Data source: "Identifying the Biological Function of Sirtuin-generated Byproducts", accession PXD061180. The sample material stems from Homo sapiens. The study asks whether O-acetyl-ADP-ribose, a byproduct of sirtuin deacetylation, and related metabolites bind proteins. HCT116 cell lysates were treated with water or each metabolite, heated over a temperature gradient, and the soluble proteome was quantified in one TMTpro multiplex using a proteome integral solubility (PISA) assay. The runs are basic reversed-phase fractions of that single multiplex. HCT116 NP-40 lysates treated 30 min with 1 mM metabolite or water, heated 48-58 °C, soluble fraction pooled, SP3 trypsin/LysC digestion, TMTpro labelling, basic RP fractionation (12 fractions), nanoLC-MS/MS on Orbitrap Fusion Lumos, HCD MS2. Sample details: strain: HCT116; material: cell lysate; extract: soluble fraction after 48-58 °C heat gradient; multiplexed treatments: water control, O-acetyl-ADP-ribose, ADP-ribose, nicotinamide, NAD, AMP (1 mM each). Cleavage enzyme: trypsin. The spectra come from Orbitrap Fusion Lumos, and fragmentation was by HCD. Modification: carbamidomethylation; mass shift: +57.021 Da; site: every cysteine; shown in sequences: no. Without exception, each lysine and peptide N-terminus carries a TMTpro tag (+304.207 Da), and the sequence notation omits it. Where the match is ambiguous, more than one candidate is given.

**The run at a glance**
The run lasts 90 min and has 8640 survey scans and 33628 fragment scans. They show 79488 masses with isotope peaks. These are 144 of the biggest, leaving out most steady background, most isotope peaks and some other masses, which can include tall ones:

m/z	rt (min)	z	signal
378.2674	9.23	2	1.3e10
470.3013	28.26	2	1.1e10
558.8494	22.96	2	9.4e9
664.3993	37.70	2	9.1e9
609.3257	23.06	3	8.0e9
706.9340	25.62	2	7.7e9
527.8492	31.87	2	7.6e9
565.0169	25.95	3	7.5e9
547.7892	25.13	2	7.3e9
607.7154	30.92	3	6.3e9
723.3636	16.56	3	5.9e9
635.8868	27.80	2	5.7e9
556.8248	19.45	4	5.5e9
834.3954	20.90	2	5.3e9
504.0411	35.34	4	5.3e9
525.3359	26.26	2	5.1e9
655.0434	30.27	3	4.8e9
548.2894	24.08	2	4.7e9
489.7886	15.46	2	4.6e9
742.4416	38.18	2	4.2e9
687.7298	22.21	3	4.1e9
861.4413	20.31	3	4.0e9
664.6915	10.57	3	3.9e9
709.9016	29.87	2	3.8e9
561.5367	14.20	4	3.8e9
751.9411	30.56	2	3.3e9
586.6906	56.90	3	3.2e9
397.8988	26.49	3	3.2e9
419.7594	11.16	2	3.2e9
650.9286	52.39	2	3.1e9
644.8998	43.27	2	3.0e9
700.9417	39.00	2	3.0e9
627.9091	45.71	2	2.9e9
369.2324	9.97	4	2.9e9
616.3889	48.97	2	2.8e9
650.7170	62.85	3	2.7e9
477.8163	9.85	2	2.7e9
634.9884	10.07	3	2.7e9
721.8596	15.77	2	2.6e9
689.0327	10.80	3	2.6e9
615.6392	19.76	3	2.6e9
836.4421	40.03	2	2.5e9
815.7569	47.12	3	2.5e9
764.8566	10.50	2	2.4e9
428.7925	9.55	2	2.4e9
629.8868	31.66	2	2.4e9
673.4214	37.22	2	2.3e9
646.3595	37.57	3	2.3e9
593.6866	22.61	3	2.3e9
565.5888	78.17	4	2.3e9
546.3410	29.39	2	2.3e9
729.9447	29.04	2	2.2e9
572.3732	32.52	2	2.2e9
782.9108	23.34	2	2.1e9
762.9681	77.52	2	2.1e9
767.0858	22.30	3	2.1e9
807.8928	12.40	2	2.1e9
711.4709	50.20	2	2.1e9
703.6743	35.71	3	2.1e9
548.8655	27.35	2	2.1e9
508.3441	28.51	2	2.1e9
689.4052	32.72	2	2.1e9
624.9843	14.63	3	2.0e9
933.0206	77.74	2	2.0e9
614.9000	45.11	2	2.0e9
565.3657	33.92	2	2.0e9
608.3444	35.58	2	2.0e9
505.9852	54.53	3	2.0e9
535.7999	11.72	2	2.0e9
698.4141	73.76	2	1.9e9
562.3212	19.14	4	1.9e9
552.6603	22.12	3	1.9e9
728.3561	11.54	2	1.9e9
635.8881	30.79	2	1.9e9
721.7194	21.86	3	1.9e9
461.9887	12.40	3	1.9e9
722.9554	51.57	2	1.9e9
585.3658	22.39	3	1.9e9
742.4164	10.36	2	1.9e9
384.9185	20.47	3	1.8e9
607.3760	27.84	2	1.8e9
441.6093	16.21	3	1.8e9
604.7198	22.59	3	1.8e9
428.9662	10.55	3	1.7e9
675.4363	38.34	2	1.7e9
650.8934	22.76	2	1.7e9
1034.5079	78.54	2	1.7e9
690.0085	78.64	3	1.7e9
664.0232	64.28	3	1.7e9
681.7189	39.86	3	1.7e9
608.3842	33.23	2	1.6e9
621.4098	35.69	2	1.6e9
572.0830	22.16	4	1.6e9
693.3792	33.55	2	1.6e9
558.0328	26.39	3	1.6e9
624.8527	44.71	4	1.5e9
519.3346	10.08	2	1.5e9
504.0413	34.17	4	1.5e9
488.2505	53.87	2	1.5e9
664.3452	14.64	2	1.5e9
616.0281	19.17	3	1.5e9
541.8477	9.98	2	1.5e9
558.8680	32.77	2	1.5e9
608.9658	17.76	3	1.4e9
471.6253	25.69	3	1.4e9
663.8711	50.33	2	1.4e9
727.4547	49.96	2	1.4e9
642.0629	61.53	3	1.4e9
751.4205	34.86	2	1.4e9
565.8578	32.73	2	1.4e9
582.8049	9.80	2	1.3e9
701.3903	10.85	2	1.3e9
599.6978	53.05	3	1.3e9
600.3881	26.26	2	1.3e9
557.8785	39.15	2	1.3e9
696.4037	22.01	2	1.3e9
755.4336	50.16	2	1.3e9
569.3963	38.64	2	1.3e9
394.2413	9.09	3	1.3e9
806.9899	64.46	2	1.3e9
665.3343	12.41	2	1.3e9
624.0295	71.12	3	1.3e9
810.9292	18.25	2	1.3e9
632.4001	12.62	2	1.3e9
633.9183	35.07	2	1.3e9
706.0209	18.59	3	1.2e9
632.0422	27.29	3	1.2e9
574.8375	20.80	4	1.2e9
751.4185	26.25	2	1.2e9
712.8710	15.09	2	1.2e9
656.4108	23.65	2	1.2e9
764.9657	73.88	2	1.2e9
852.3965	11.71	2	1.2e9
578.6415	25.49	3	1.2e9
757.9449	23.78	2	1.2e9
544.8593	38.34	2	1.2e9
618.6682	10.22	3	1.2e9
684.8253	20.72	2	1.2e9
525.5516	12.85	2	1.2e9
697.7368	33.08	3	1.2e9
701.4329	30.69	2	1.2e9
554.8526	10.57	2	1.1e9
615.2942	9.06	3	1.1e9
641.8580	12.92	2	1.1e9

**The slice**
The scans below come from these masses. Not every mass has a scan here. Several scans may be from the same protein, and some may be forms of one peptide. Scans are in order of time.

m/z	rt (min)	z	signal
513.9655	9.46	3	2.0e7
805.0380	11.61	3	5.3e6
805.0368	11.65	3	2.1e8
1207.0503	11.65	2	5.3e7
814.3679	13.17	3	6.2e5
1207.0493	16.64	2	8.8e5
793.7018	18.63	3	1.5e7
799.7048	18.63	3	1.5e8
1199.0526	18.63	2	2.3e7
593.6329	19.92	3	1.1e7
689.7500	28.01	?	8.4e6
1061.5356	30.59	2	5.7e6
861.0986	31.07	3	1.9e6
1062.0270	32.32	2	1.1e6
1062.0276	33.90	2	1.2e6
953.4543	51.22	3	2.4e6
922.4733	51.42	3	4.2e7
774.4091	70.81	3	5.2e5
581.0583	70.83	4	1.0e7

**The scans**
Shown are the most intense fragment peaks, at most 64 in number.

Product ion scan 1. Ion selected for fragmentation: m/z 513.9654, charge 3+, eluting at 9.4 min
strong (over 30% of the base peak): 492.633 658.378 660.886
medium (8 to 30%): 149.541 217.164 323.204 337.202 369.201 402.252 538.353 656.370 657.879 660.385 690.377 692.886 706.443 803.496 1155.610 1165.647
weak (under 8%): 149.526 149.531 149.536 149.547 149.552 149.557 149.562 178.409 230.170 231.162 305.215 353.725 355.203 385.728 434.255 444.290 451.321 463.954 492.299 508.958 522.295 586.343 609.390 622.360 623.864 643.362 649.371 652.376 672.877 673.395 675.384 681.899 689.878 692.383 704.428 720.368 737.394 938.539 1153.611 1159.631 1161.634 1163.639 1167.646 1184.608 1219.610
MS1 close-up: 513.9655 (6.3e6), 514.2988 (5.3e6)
Peptide: RM(+15.99)EPPASK
Conf.: 99%
Alternatives: nothing close
Protein: Septin-9 (SEPTIN9, Q9UHD8)
Marked peaks: 492.633 = prec-CH4SO 3+, 803.496 = y5, 706.443 = y4, 538.353 = y2, 402.252 = y5 2+, 369.201 = b3 2+, 673.395 = b3-CH4SO, 609.390 = y3, 451.321 = y1, 720.368 = b3-NH3, 938.539 = b6-CH4SO, 305.215 = whole tag, 353.725 = y4 2+, 231.162 = b1 2+, 737.394 = b3

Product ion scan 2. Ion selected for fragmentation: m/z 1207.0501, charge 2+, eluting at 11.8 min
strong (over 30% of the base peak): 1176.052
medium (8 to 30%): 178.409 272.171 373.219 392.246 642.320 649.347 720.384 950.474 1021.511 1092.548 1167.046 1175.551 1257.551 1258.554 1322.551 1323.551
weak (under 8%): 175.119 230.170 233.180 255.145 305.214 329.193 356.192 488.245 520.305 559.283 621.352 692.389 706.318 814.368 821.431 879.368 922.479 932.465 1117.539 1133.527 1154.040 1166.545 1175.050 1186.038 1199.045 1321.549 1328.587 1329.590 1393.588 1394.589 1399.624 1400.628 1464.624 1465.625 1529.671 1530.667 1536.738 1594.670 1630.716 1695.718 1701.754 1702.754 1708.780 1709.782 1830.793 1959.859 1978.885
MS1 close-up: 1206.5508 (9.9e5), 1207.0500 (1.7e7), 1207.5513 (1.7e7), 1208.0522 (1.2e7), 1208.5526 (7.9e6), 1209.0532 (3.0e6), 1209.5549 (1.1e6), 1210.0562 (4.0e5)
Peptide: SQEATEAAPSCVGDM(+15.99)ADTPR
Conf.: 99%
Alternatives: nothing close
Protein: Septin-9 (SEPTIN9, Q9UHD8)
Marked peaks: 373.219 = y3, 1092.548 = b8, 1021.511 = b7, 1258.554 = y12-CH4SO 13C, 642.320 = y6-CH4SO, 950.474 = b6, 649.347 = b3, 1257.551 = y12-CH4SO, 392.246 = b1, 720.384 = b4, 272.171 = y2, 821.431 = b5, 706.318 = y6, 520.305 = b2, 1175.050 = prec-CH4SO 2+, 1321.549 = y12, 175.119 = y1, 1328.587 = y13-CH4SO, 1399.624 = y14-CH4SO, 621.352 = a3, 559.283 = y5, 305.214 = whole tag, 255.145 = y2-NH3, 356.192 = y3-NH3, 932.465 = b6-H2O, 814.368 = y8-CH4SO, 922.479 = a6, 692.389 = a4, 488.245 = y4

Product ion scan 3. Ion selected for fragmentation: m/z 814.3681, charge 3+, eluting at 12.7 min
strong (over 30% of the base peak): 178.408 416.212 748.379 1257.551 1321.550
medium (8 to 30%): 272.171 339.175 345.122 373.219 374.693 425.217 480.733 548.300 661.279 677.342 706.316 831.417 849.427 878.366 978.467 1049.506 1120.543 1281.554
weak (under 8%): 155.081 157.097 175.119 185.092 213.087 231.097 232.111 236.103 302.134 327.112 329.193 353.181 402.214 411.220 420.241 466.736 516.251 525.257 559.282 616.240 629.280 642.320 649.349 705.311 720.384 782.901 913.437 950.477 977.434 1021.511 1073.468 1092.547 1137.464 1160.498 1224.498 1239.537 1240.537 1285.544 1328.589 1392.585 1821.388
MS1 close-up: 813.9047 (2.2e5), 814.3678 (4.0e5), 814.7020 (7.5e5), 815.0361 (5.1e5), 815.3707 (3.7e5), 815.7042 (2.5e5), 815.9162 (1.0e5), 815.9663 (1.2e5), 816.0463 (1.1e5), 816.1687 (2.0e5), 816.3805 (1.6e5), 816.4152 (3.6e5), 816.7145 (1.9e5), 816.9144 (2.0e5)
Compared with scan 2, this peptide measures about 28.00 Da heavier. The peaks in common include scan 2's y1, y2, y3, y5, y6 and y12. Moved by the same mass: that scan's b1 to 420.241, b2 to 548.300, b3 to 677.342, b4 to 748.379, b5 to 849.427.
Peptide: S(+27.99)QEATEAAPSCVGDM(+15.99)ADTPR
Conf.: 90%
Alternatives: nothing close
Protein: Septin-9 (SEPTIN9, Q9UHD8)
Marked peaks: 1257.551 = y12-CH4SO, 1321.550 = y12, 748.379 = b4, 677.342 = b3, 1049.506 = b7, 1120.543 = b8, 831.417 = b5-H2O, 878.366 = y8, 978.467 = b6, 373.219 = y3, 272.171 = y2, 849.427 = b5, 548.300 = b2, 706.316 = y6, 661.279 = y12 2+, 345.122 = int. PSC, 642.320 = y6-CH4SO, 977.434 = y9, 327.112 = int. PSC-H2O, 231.097 = int. TE, 213.087 = int. TE-H2O, 1160.498 = y11-CH4SO, 913.437 = y9-CH4SO, 1224.498 = y11, 1328.589 = y13-CH4SO, 185.092 = int. PS, 302.134 = int. EAT, 175.119 = y1, 1137.464 = y10, 629.280 = y12-CH4SO 2+, 1092.547 = a8, 720.384 = a4, 559.282 = y5, 649.349 = a3, 1073.468 = y10-CH4SO, 950.477 = a6, 157.097 = int. VG, 1021.511 = a7, 1392.585 = y13, 616.240 = int. PSCVGD, 420.241 = b1

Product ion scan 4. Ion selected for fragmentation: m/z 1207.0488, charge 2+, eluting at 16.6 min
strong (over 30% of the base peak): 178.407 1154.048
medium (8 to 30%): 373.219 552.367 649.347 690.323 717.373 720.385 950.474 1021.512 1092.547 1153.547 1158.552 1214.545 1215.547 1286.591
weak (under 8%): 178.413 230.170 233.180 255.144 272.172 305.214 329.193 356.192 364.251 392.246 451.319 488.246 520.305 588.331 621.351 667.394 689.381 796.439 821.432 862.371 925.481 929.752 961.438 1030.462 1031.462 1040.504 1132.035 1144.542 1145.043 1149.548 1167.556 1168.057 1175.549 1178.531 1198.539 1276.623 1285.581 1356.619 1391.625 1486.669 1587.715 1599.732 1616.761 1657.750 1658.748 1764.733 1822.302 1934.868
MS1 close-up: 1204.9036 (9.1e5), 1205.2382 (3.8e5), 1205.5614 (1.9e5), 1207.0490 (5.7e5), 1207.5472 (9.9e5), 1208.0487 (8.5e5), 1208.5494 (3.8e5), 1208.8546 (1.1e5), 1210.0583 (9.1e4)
Same precursor as scan 2, but 5 min later. Recurring here: that scan's b4, b5, b6, b7, b8, y2, y3 and y4.
Peptide: SQEATEAAPSCVGDM(+15.99)ADTPR
Conf.: 60%
Alternatives: SQEATEAAP(+15.99)SCVGDMADTPR (35%)
Too few site-determining ions to place the modification firmly.
Protein: Septin-9 (SEPTIN9, Q9UHD8)
Marked peaks, taking the likeliest candidate: 1092.547 = b8, 373.219 = y3, 1021.512 = b7, 950.474 = b6, 649.347 = b3, 720.385 = b4, 305.214 = whole tag, 392.246 = b1, 821.432 = b5, 520.305 = b2, 272.172 = y2, 1276.623 = b10, 621.351 = a3, 1198.539 = prec-NH3 2+, 255.144 = y2-NH3, 356.192 = y3-NH3, 488.246 = y4, 364.251 = a1

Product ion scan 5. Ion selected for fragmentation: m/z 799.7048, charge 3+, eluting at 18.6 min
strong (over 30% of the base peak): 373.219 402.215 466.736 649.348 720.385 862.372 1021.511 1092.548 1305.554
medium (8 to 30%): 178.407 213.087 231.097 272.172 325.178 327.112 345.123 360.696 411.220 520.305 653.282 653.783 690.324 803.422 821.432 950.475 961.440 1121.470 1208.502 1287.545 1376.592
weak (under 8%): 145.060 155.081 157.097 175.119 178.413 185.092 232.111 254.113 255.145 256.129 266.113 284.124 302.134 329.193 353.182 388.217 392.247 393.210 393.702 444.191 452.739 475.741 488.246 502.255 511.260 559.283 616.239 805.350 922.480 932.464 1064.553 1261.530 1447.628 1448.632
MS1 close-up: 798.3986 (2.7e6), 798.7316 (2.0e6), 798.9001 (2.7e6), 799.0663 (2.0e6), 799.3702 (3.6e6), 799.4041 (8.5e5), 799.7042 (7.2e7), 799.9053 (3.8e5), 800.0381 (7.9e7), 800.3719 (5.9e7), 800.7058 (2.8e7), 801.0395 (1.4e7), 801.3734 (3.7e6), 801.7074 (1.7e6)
Against scan 2, the neutral mass is about 15.99 Da lighter. The peaks in common include scan 2's b6, b7, b8, y1, y2, y3, y4 and y5. Moved by the same mass: scan 2's y6 to 690.324, y12 to 1305.554.
Peptide: SQEATEAAPSCVGDMADTPR
Conf.: 99%
Alternatives: nothing close
Protein: Septin-9 (SEPTIN9, Q9UHD8)
Marked peaks: 1305.554 = y12, 862.372 = y8, 720.385 = b4, 1092.548 = b8, 649.348 = b3, 1021.511 = b7, 373.219 = y3, 690.324 = y6, 950.475 = b6, 803.422 = b5-H2O, 520.305 = b2, 1208.502 = y11, 821.432 = b5, 961.440 = y9, 272.172 = y2, 1121.470 = y10, 653.783 = y12 2+ 13C, 653.282 = y12 2+, 345.123 = int. PSC, 327.112 = int. PSC-H2O, 231.097 = int. TE, 1376.592 = y13, 1287.545 = y12-H2O, 213.087 = int. TE-H2O, 559.283 = y5, 392.247 = b1, 805.350 = y7, 185.092 = int. PS, 255.145 = y2-NH3, 302.134 = int. EAT, 175.119 = y1, 488.246 = y4, 284.124 = int. EAT-H2O, 616.239 = int. PSCVGD, 157.097 = int. VG, 1448.632 = y14 13C, 932.464 = b6-H2O, 1447.628 = y14, 444.191 = int. PSCV, 1064.553 = a8, 922.480 = a6, 256.129 = int. APS

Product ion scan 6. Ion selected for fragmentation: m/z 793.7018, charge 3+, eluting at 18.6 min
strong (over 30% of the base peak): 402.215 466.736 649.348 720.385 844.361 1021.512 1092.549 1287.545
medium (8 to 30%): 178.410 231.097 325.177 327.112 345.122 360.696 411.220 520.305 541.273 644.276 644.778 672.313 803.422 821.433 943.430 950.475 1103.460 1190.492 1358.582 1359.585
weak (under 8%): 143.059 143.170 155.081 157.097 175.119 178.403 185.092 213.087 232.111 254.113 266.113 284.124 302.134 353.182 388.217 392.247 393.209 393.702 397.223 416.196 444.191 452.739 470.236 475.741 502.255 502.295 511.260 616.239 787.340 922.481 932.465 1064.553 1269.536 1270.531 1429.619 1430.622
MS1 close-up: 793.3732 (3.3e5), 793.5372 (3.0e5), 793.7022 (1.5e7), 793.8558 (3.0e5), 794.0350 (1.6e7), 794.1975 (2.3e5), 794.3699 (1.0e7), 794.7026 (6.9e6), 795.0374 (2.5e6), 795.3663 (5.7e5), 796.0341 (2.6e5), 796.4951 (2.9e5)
Peptide: SQEATEAAPSCVGDMADT(-18.01)PR
Conf.: 45%
Alternatives: SQEATEAAPSCVGDMAD(-18.01)TPR (40%)
Too few site-determining ions to place the modification firmly.
Protein: Septin-9 (SEPTIN9, Q9UHD8)
Marked peaks, taking the likeliest candidate: 1287.545 = y12, 844.361 = y8, 720.385 = b4, 1092.549 = b8, 649.348 = b3, 1021.512 = b7, 672.313 = y6, 950.475 = b6, 803.422 = b5-H2O, 1190.492 = y11, 943.430 = y9, 520.305 = b2, 644.778 = y12 2+ 13C, 821.433 = b5, 644.276 = y12 2+, 1103.460 = y10, 1359.585 = y13 13C, 327.112 = int. PSC-H2O, 1358.582 = y13, 231.097 = int. TE, 345.122 = int. PSC, 541.273 = y5, 470.236 = y4, 213.087 = int. TE-H2O, 787.340 = y7, 1270.531 = y12-H2O 13C, 175.119 = y1, 302.134 = int. EAT, 1269.536 = y12-H2O, 392.247 = b1, 185.092 = int. PS, 284.124 = int. EAT-H2O, 1430.622 = y14 13C, 157.097 = int. VG, 1429.619 = y14, 444.191 = int. PSCV, 932.465 = b6-H2O, 616.239 = int. PSCVGD, 922.481 = a6, 502.295 = b2-H2O, 1064.553 = a8

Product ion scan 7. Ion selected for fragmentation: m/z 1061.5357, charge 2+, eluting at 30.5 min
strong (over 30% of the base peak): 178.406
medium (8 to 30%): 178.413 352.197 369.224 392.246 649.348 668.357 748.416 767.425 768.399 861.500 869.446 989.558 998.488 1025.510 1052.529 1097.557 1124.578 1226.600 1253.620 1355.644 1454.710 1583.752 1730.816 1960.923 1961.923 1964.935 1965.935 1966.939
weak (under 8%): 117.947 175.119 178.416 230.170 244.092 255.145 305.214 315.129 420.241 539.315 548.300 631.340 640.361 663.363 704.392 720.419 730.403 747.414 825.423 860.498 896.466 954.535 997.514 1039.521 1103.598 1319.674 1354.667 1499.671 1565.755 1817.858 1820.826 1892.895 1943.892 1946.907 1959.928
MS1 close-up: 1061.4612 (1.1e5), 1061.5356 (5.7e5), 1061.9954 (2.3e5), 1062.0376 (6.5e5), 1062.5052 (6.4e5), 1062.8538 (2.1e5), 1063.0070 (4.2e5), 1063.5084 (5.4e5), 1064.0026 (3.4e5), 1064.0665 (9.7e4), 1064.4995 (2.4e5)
Peptide: SFEVEEVETPNSTPPR
Conf.: 99%
Alternatives: nothing close
Protein: Septin-9 (SEPTIN9, Q9UHD8)
Marked peaks: 869.446 = y8, 1355.644 = y12, 1052.529 = prec-H2O 2+, 668.357 = b3, 369.224 = y3, 1025.510 = b6, 1454.710 = y13, 1097.557 = y10, 1253.620 = b8, 768.399 = y7, 1226.600 = y11, 767.425 = b4, 392.246 = b1, 998.488 = y9, 352.197 = y3-NH3, 1124.578 = b7, 1730.816 = y15, 1583.752 = y14, 896.466 = b5, 1354.667 = b9, 305.214 = whole tag, 539.315 = b2, 175.119 = y1, 997.514 = a6, 255.145 = y2-NH3, 1565.755 = b11, 640.361 = a3

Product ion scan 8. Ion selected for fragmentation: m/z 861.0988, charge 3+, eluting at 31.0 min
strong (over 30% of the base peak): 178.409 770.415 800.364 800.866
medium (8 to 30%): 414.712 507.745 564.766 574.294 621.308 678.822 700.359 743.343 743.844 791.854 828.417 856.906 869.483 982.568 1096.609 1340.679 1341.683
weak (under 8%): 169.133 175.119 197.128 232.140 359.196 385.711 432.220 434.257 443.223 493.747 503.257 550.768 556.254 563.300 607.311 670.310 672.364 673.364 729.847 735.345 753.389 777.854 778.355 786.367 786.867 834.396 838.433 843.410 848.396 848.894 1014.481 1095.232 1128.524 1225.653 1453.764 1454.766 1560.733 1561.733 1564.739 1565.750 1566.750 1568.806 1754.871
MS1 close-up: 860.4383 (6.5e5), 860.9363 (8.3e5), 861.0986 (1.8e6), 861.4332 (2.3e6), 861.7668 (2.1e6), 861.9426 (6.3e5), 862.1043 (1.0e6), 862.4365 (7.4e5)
Peptide: EEHQGENLDENLVPVAAAEGR
Conf.: 99%
Alternatives: nothing close
Protein: E3 ubiquitin-protein ligase AMFR (AMFR, Q9UKV5)
Marked peaks: 770.415 = y8, 800.866 = b11 2+ 13C, 800.364 = b11 2+, 678.822 = b9 2+, 564.766 = b7 2+, 869.483 = y9, 700.359 = b3, 743.844 = b10 2+ 13C, 743.343 = b10 2+, 856.906 = b12 2+, 621.308 = b8 2+, 1341.683 = y13 13C, 574.294 = y6, 414.712 = b4 2+, 791.854 = b11-NH3 2+, 1340.679 = y13, 507.745 = b6 2+, 1096.609 = y11, 828.417 = b4, 982.568 = y10, 563.300 = b2, 1225.653 = y12, 232.140 = y2, 848.894 = b12-NH3 2+ 13C, 673.364 = y7, 1014.481 = b6, 443.223 = b5 2+, 434.257 = b1, 670.310 = b9-NH3 2+, 169.133 = int. VP-CO, 848.396 = b12-NH3 2+, 385.711 = y8 2+, 556.254 = b7-NH3 2+, 503.257 = y5, 672.364 = a3, 197.128 = int. VP, 753.389 = y8-NH3, 1454.766 = y14 13C, 175.119 = y1, 1128.524 = b7, 1453.764 = y14, 432.220 = y4

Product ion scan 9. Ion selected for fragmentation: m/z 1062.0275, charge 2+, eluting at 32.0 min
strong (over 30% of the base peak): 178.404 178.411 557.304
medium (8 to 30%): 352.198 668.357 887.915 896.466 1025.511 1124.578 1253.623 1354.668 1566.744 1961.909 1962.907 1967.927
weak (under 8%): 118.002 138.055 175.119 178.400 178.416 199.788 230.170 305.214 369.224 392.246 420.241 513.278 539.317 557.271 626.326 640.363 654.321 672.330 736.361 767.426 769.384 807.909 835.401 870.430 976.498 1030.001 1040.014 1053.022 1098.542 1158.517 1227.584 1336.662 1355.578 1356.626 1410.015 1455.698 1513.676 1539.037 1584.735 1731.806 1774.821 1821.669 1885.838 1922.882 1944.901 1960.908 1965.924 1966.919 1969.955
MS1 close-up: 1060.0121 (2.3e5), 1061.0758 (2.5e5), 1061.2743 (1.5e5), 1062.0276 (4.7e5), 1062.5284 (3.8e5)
Against scan 7, this peptide measures about 0.98 Da heavier. Recurring here: scan 7's b4, b5, b6, b7, b8, b9, y1 and y3. Moved by the same mass: scan 7's b11 to 1566.744, y7 to 769.384, y8 to 870.430, y10 to 1098.542, y11 to 1227.584.
Peptide: SFEVEEVETPN(+0.98)STPPR
Conf.: 99%
Alternatives: nothing close
Protein: Septin-9 (SEPTIN9, Q9UHD8)
Marked peaks: 557.304 = y5, 1253.623 = b8, 1025.511 = b6, 1566.744 = b11, 668.357 = b3, 1354.668 = b9, 896.466 = b5, 352.198 = y3-NH3, 1124.578 = b7, 767.426 = b4, 392.246 = b1, 1053.022 = prec-H2O 2+, 369.224 = y3, 1455.698 = y13, 1356.626 = y12, 672.330 = y6, 769.384 = y7, 870.430 = y8, 175.119 = y1, 539.317 = b2, 1098.542 = y10, 1731.806 = y15, 1227.584 = y11, 640.363 = a3, 654.321 = y6-H2O, 1336.662 = b9-H2O, 1584.735 = y14, 305.214 = whole tag

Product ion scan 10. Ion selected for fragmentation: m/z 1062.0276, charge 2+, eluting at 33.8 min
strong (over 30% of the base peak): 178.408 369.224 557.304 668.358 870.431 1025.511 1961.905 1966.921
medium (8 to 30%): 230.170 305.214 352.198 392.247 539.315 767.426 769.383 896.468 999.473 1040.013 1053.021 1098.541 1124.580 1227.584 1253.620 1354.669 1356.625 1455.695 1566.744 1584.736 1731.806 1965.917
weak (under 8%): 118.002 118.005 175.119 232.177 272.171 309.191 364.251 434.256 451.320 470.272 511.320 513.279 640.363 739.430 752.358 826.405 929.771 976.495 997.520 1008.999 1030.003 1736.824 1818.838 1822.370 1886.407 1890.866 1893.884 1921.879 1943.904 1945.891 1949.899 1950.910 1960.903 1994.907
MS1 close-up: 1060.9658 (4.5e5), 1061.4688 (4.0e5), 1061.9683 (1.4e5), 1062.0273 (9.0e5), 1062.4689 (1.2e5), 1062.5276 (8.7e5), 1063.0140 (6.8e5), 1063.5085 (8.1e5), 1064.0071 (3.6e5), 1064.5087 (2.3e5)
The same precursor as scan 9, but 2 min later. The peaks in common include scan 9's y7, y8, y10, y11, y12, y13, y14 and y15.
Peptide: SFEVEEVETPN(+0.98)STPPR
Conf.: 99%
Alternatives: nothing close
Protein: Septin-9 (SEPTIN9, Q9UHD8)
Marked peaks: 557.304 = y5, 870.431 = y8, 369.224 = y3, 668.358 = b3, 1025.511 = b6, 1455.695 = y13, 1356.625 = y12, 769.383 = y7, 352.198 = y3-NH3, 1253.620 = b8, 1354.669 = b9, 392.247 = b1, 896.468 = b5, 1124.580 = b7, 1227.584 = y11, 1053.021 = prec-H2O 2+, 1731.806 = y15, 1098.541 = y10, 767.426 = b4, 1584.736 = y14, 1566.744 = b11, 999.473 = y9, 305.214 = whole tag, 539.315 = b2, 640.363 = a3, 470.272 = y4, 739.430 = a4, 175.119 = y1, 364.251 = a1, 511.320 = a2, 1736.824 = b13-H2O, 752.358 = y7-NH3, 272.171 = y2, 997.520 = a6

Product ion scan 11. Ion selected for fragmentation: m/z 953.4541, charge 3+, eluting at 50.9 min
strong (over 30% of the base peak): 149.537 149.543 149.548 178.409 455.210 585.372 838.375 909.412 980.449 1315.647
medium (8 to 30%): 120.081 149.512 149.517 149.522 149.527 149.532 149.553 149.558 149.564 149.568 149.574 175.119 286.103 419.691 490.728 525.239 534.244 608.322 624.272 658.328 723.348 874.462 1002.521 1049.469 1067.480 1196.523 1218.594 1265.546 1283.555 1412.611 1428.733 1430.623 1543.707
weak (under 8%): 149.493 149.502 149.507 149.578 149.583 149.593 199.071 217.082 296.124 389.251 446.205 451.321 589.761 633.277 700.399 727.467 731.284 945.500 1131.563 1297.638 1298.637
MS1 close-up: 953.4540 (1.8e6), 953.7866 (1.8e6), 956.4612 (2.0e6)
Peptide: SSEDDAASESFLPSEGASSDPVTLR
Conf.: 99%
Alternatives: nothing close
Protein: E3 ubiquitin-protein ligase AMFR (AMFR, Q9UKV5)
Marked peaks: 1315.647 = y13, 585.372 = y5, 980.449 = b7, 909.412 = b6, 838.375 = b5, 1265.546 = b10-H2O, 1002.521 = y10, 120.081 = immonium F, 658.328 = y13 2+, 874.462 = y8, 723.348 = b4, 1430.623 = b11, 1412.611 = b11-H2O, 1218.594 = y12, 1543.707 = b12, 1428.733 = y14, 1049.469 = b8-H2O, 1067.480 = b8, 1283.555 = b10, 608.322 = b3, 1196.523 = b9, 175.119 = y1, 217.082 = int. SE, 389.251 = y3, 1131.563 = y11, 199.071 = int. SE-H2O, 1298.637 = y13-H2O 13C, 945.500 = y9, 1297.638 = y13-H2O, 700.399 = y6

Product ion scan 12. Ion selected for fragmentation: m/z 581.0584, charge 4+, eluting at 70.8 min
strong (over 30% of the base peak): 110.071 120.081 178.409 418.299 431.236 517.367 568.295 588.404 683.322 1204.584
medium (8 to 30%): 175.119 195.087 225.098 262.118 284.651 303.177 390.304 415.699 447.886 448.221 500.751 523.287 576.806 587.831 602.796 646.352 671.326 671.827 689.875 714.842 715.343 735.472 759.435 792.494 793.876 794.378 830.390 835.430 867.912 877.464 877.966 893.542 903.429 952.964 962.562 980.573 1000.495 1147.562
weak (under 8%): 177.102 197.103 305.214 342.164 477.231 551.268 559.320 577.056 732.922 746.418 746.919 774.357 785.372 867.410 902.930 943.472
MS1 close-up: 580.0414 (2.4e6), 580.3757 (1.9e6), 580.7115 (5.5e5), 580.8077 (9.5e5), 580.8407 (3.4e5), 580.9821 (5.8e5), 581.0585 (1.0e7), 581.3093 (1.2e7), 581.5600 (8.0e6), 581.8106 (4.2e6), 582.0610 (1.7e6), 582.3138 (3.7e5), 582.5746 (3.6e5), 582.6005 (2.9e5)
Peptide: LVAFGTSHGFGLFDHQQR
Conf.: 99%
Alternatives: nothing close
Protein: LLGL scribble cell polarity complex component 2 (LLGL2, Q6P1M3)
Marked peaks: 588.404 = b3, 120.081 = immonium F, 517.367 = b2, 418.299 = b1, 568.295 = y4, 110.071 = immonium H, 1204.584 = y10, 431.236 = y3, 683.322 = y5, 284.651 = y4 2+, 830.390 = y6, 1000.495 = y8, 689.875 = b11 2+, 602.796 = y10 2+, 671.827 = y11 2+ 13C, 671.326 = y11 2+, 794.378 = y14 2+ 13C, 792.494 = b5, 175.119 = y1, 448.221 = y11 3+ 13C, 303.177 = y2, 225.098 = int. SH, 793.876 = y14 2+, 1147.562 = y9, 715.343 = y12 2+ 13C, 735.472 = b4, 390.304 = a1, 447.886 = y11 3+, 195.087 = int. HG, 877.966 = b14 2+ 13C, 980.573 = b7, 587.831 = b9 2+, 714.842 = y12 2+, 415.699 = y6 2+, 877.464 = b14 2+, 500.751 = y8 2+, 576.806 = prec-NH3 4+, 893.542 = b6, 262.118 = int. GFG, 962.562 = b7-H2O, 305.214 = whole tag, 559.320 = b8 2+, 746.919 = b12 2+ 13C, 943.472 = y7, 867.410 = y15 2+, 746.418 = b12 2+, 342.164 = y5 2+, 902.930 = y16 2+, 551.268 = y4-NH3, 577.056 = prec-NH3 4+ 13C, 197.103 = int. SH-CO

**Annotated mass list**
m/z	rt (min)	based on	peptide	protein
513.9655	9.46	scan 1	RM(+15.99)EPPASK	SEPTIN9
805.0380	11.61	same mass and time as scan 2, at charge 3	SQEATEAAPSCVGDM(+15.99)ADTPR	SEPTIN9
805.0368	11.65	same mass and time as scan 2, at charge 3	SQEATEAAPSCVGDM(+15.99)ADTPR	SEPTIN9
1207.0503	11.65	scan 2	SQEATEAAPSCVGDM(+15.99)ADTPR	SEPTIN9
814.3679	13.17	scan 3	S(+27.99)QEATEAAPSCVGDM(+15.99)ADTPR	SEPTIN9
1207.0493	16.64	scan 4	SQEATEAAPSCVGDM(+15.99)ADTPR (site uncertain)	SEPTIN9
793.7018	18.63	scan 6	SQEATEAAPSCVGDMADT(-18.01)PR (site uncertain)	SEPTIN9
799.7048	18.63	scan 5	SQEATEAAPSCVGDMADTPR	SEPTIN9
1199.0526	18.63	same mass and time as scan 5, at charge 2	SQEATEAAPSCVGDMADTPR	SEPTIN9
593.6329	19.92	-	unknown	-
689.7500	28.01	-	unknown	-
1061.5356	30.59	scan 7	SFEVEEVETPNSTPPR	SEPTIN9
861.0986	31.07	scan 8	EEHQGENLDENLVPVAAAEGR	AMFR
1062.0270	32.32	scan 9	SFEVEEVETPN(+0.98)STPPR	SEPTIN9
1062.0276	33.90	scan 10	SFEVEEVETPN(+0.98)STPPR	SEPTIN9
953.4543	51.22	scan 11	SSEDDAASESFLPSEGASSDPVTLR	AMFR
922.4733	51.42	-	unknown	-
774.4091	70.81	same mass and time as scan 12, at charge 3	LVAFGTSHGFGLFDHQQR	LLGL2
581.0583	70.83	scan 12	LVAFGTSHGFGLFDHQQR	LLGL2

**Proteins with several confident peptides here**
- Scans 1, 2, 3, 4, 5, 6, 7, 9 and 10: 3 peptides of Septin-9 (SEPTIN9, Q9UHD8). These scans cover residues 30-45, 164-171 and 238-257 of its 586 residues.
- Scans 8 and 11: 2 peptides of E3 ubiquitin-protein ligase AMFR (AMFR, Q9UKV5). These scans cover residues 392-412 and 601-625 of its 643 residues.